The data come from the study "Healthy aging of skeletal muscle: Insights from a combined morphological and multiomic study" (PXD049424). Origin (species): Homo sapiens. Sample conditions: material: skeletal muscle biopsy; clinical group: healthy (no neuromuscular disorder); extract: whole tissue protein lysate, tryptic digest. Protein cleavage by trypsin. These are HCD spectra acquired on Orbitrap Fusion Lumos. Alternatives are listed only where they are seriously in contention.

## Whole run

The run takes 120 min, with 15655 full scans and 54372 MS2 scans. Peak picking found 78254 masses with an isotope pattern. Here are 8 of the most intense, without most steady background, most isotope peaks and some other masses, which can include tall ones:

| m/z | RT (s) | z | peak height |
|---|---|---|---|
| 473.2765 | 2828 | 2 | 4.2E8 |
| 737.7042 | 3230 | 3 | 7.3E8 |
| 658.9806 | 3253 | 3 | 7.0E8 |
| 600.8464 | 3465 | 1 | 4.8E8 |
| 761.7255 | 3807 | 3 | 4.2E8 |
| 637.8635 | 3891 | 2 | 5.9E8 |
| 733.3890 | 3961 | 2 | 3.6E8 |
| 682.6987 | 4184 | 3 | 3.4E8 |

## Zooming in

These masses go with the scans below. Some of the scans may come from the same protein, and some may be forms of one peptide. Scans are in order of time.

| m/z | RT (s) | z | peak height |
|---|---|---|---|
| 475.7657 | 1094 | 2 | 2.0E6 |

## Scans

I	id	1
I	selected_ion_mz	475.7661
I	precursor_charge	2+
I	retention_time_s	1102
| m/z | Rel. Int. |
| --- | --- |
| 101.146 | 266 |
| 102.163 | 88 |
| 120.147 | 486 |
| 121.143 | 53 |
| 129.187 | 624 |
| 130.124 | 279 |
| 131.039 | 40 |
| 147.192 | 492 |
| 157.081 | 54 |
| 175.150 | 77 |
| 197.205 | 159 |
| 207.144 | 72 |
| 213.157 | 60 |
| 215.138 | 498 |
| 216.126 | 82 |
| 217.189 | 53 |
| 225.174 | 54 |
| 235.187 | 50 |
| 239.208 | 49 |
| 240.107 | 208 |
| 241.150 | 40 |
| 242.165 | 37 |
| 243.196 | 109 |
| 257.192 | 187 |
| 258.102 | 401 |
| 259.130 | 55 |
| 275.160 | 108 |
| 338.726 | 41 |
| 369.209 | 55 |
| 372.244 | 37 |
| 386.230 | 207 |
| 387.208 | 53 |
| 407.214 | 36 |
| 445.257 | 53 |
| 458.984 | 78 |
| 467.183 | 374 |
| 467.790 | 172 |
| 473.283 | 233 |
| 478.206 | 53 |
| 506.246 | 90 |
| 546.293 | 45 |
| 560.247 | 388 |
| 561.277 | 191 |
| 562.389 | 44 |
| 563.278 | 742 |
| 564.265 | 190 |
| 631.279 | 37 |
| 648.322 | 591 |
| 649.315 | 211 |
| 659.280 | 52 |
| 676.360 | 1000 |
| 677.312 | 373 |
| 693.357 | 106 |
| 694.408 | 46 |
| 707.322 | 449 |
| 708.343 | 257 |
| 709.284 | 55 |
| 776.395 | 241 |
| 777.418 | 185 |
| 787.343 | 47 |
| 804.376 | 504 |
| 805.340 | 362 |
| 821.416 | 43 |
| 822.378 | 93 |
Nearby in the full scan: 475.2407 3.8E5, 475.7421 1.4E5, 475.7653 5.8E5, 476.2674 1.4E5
Peptide call: RFCVGLQK [tentative]
From: Creatine kinase M-type (CKM, P06732), if the peptide is right
Annotated peaks: 506.246 b4, 563.278 b5, 676.360 b6, 777.418 y7-NH3

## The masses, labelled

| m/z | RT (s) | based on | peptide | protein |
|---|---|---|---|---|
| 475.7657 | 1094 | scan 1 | RFCVGLQK (uncertain) | CKM, if the peptide is right |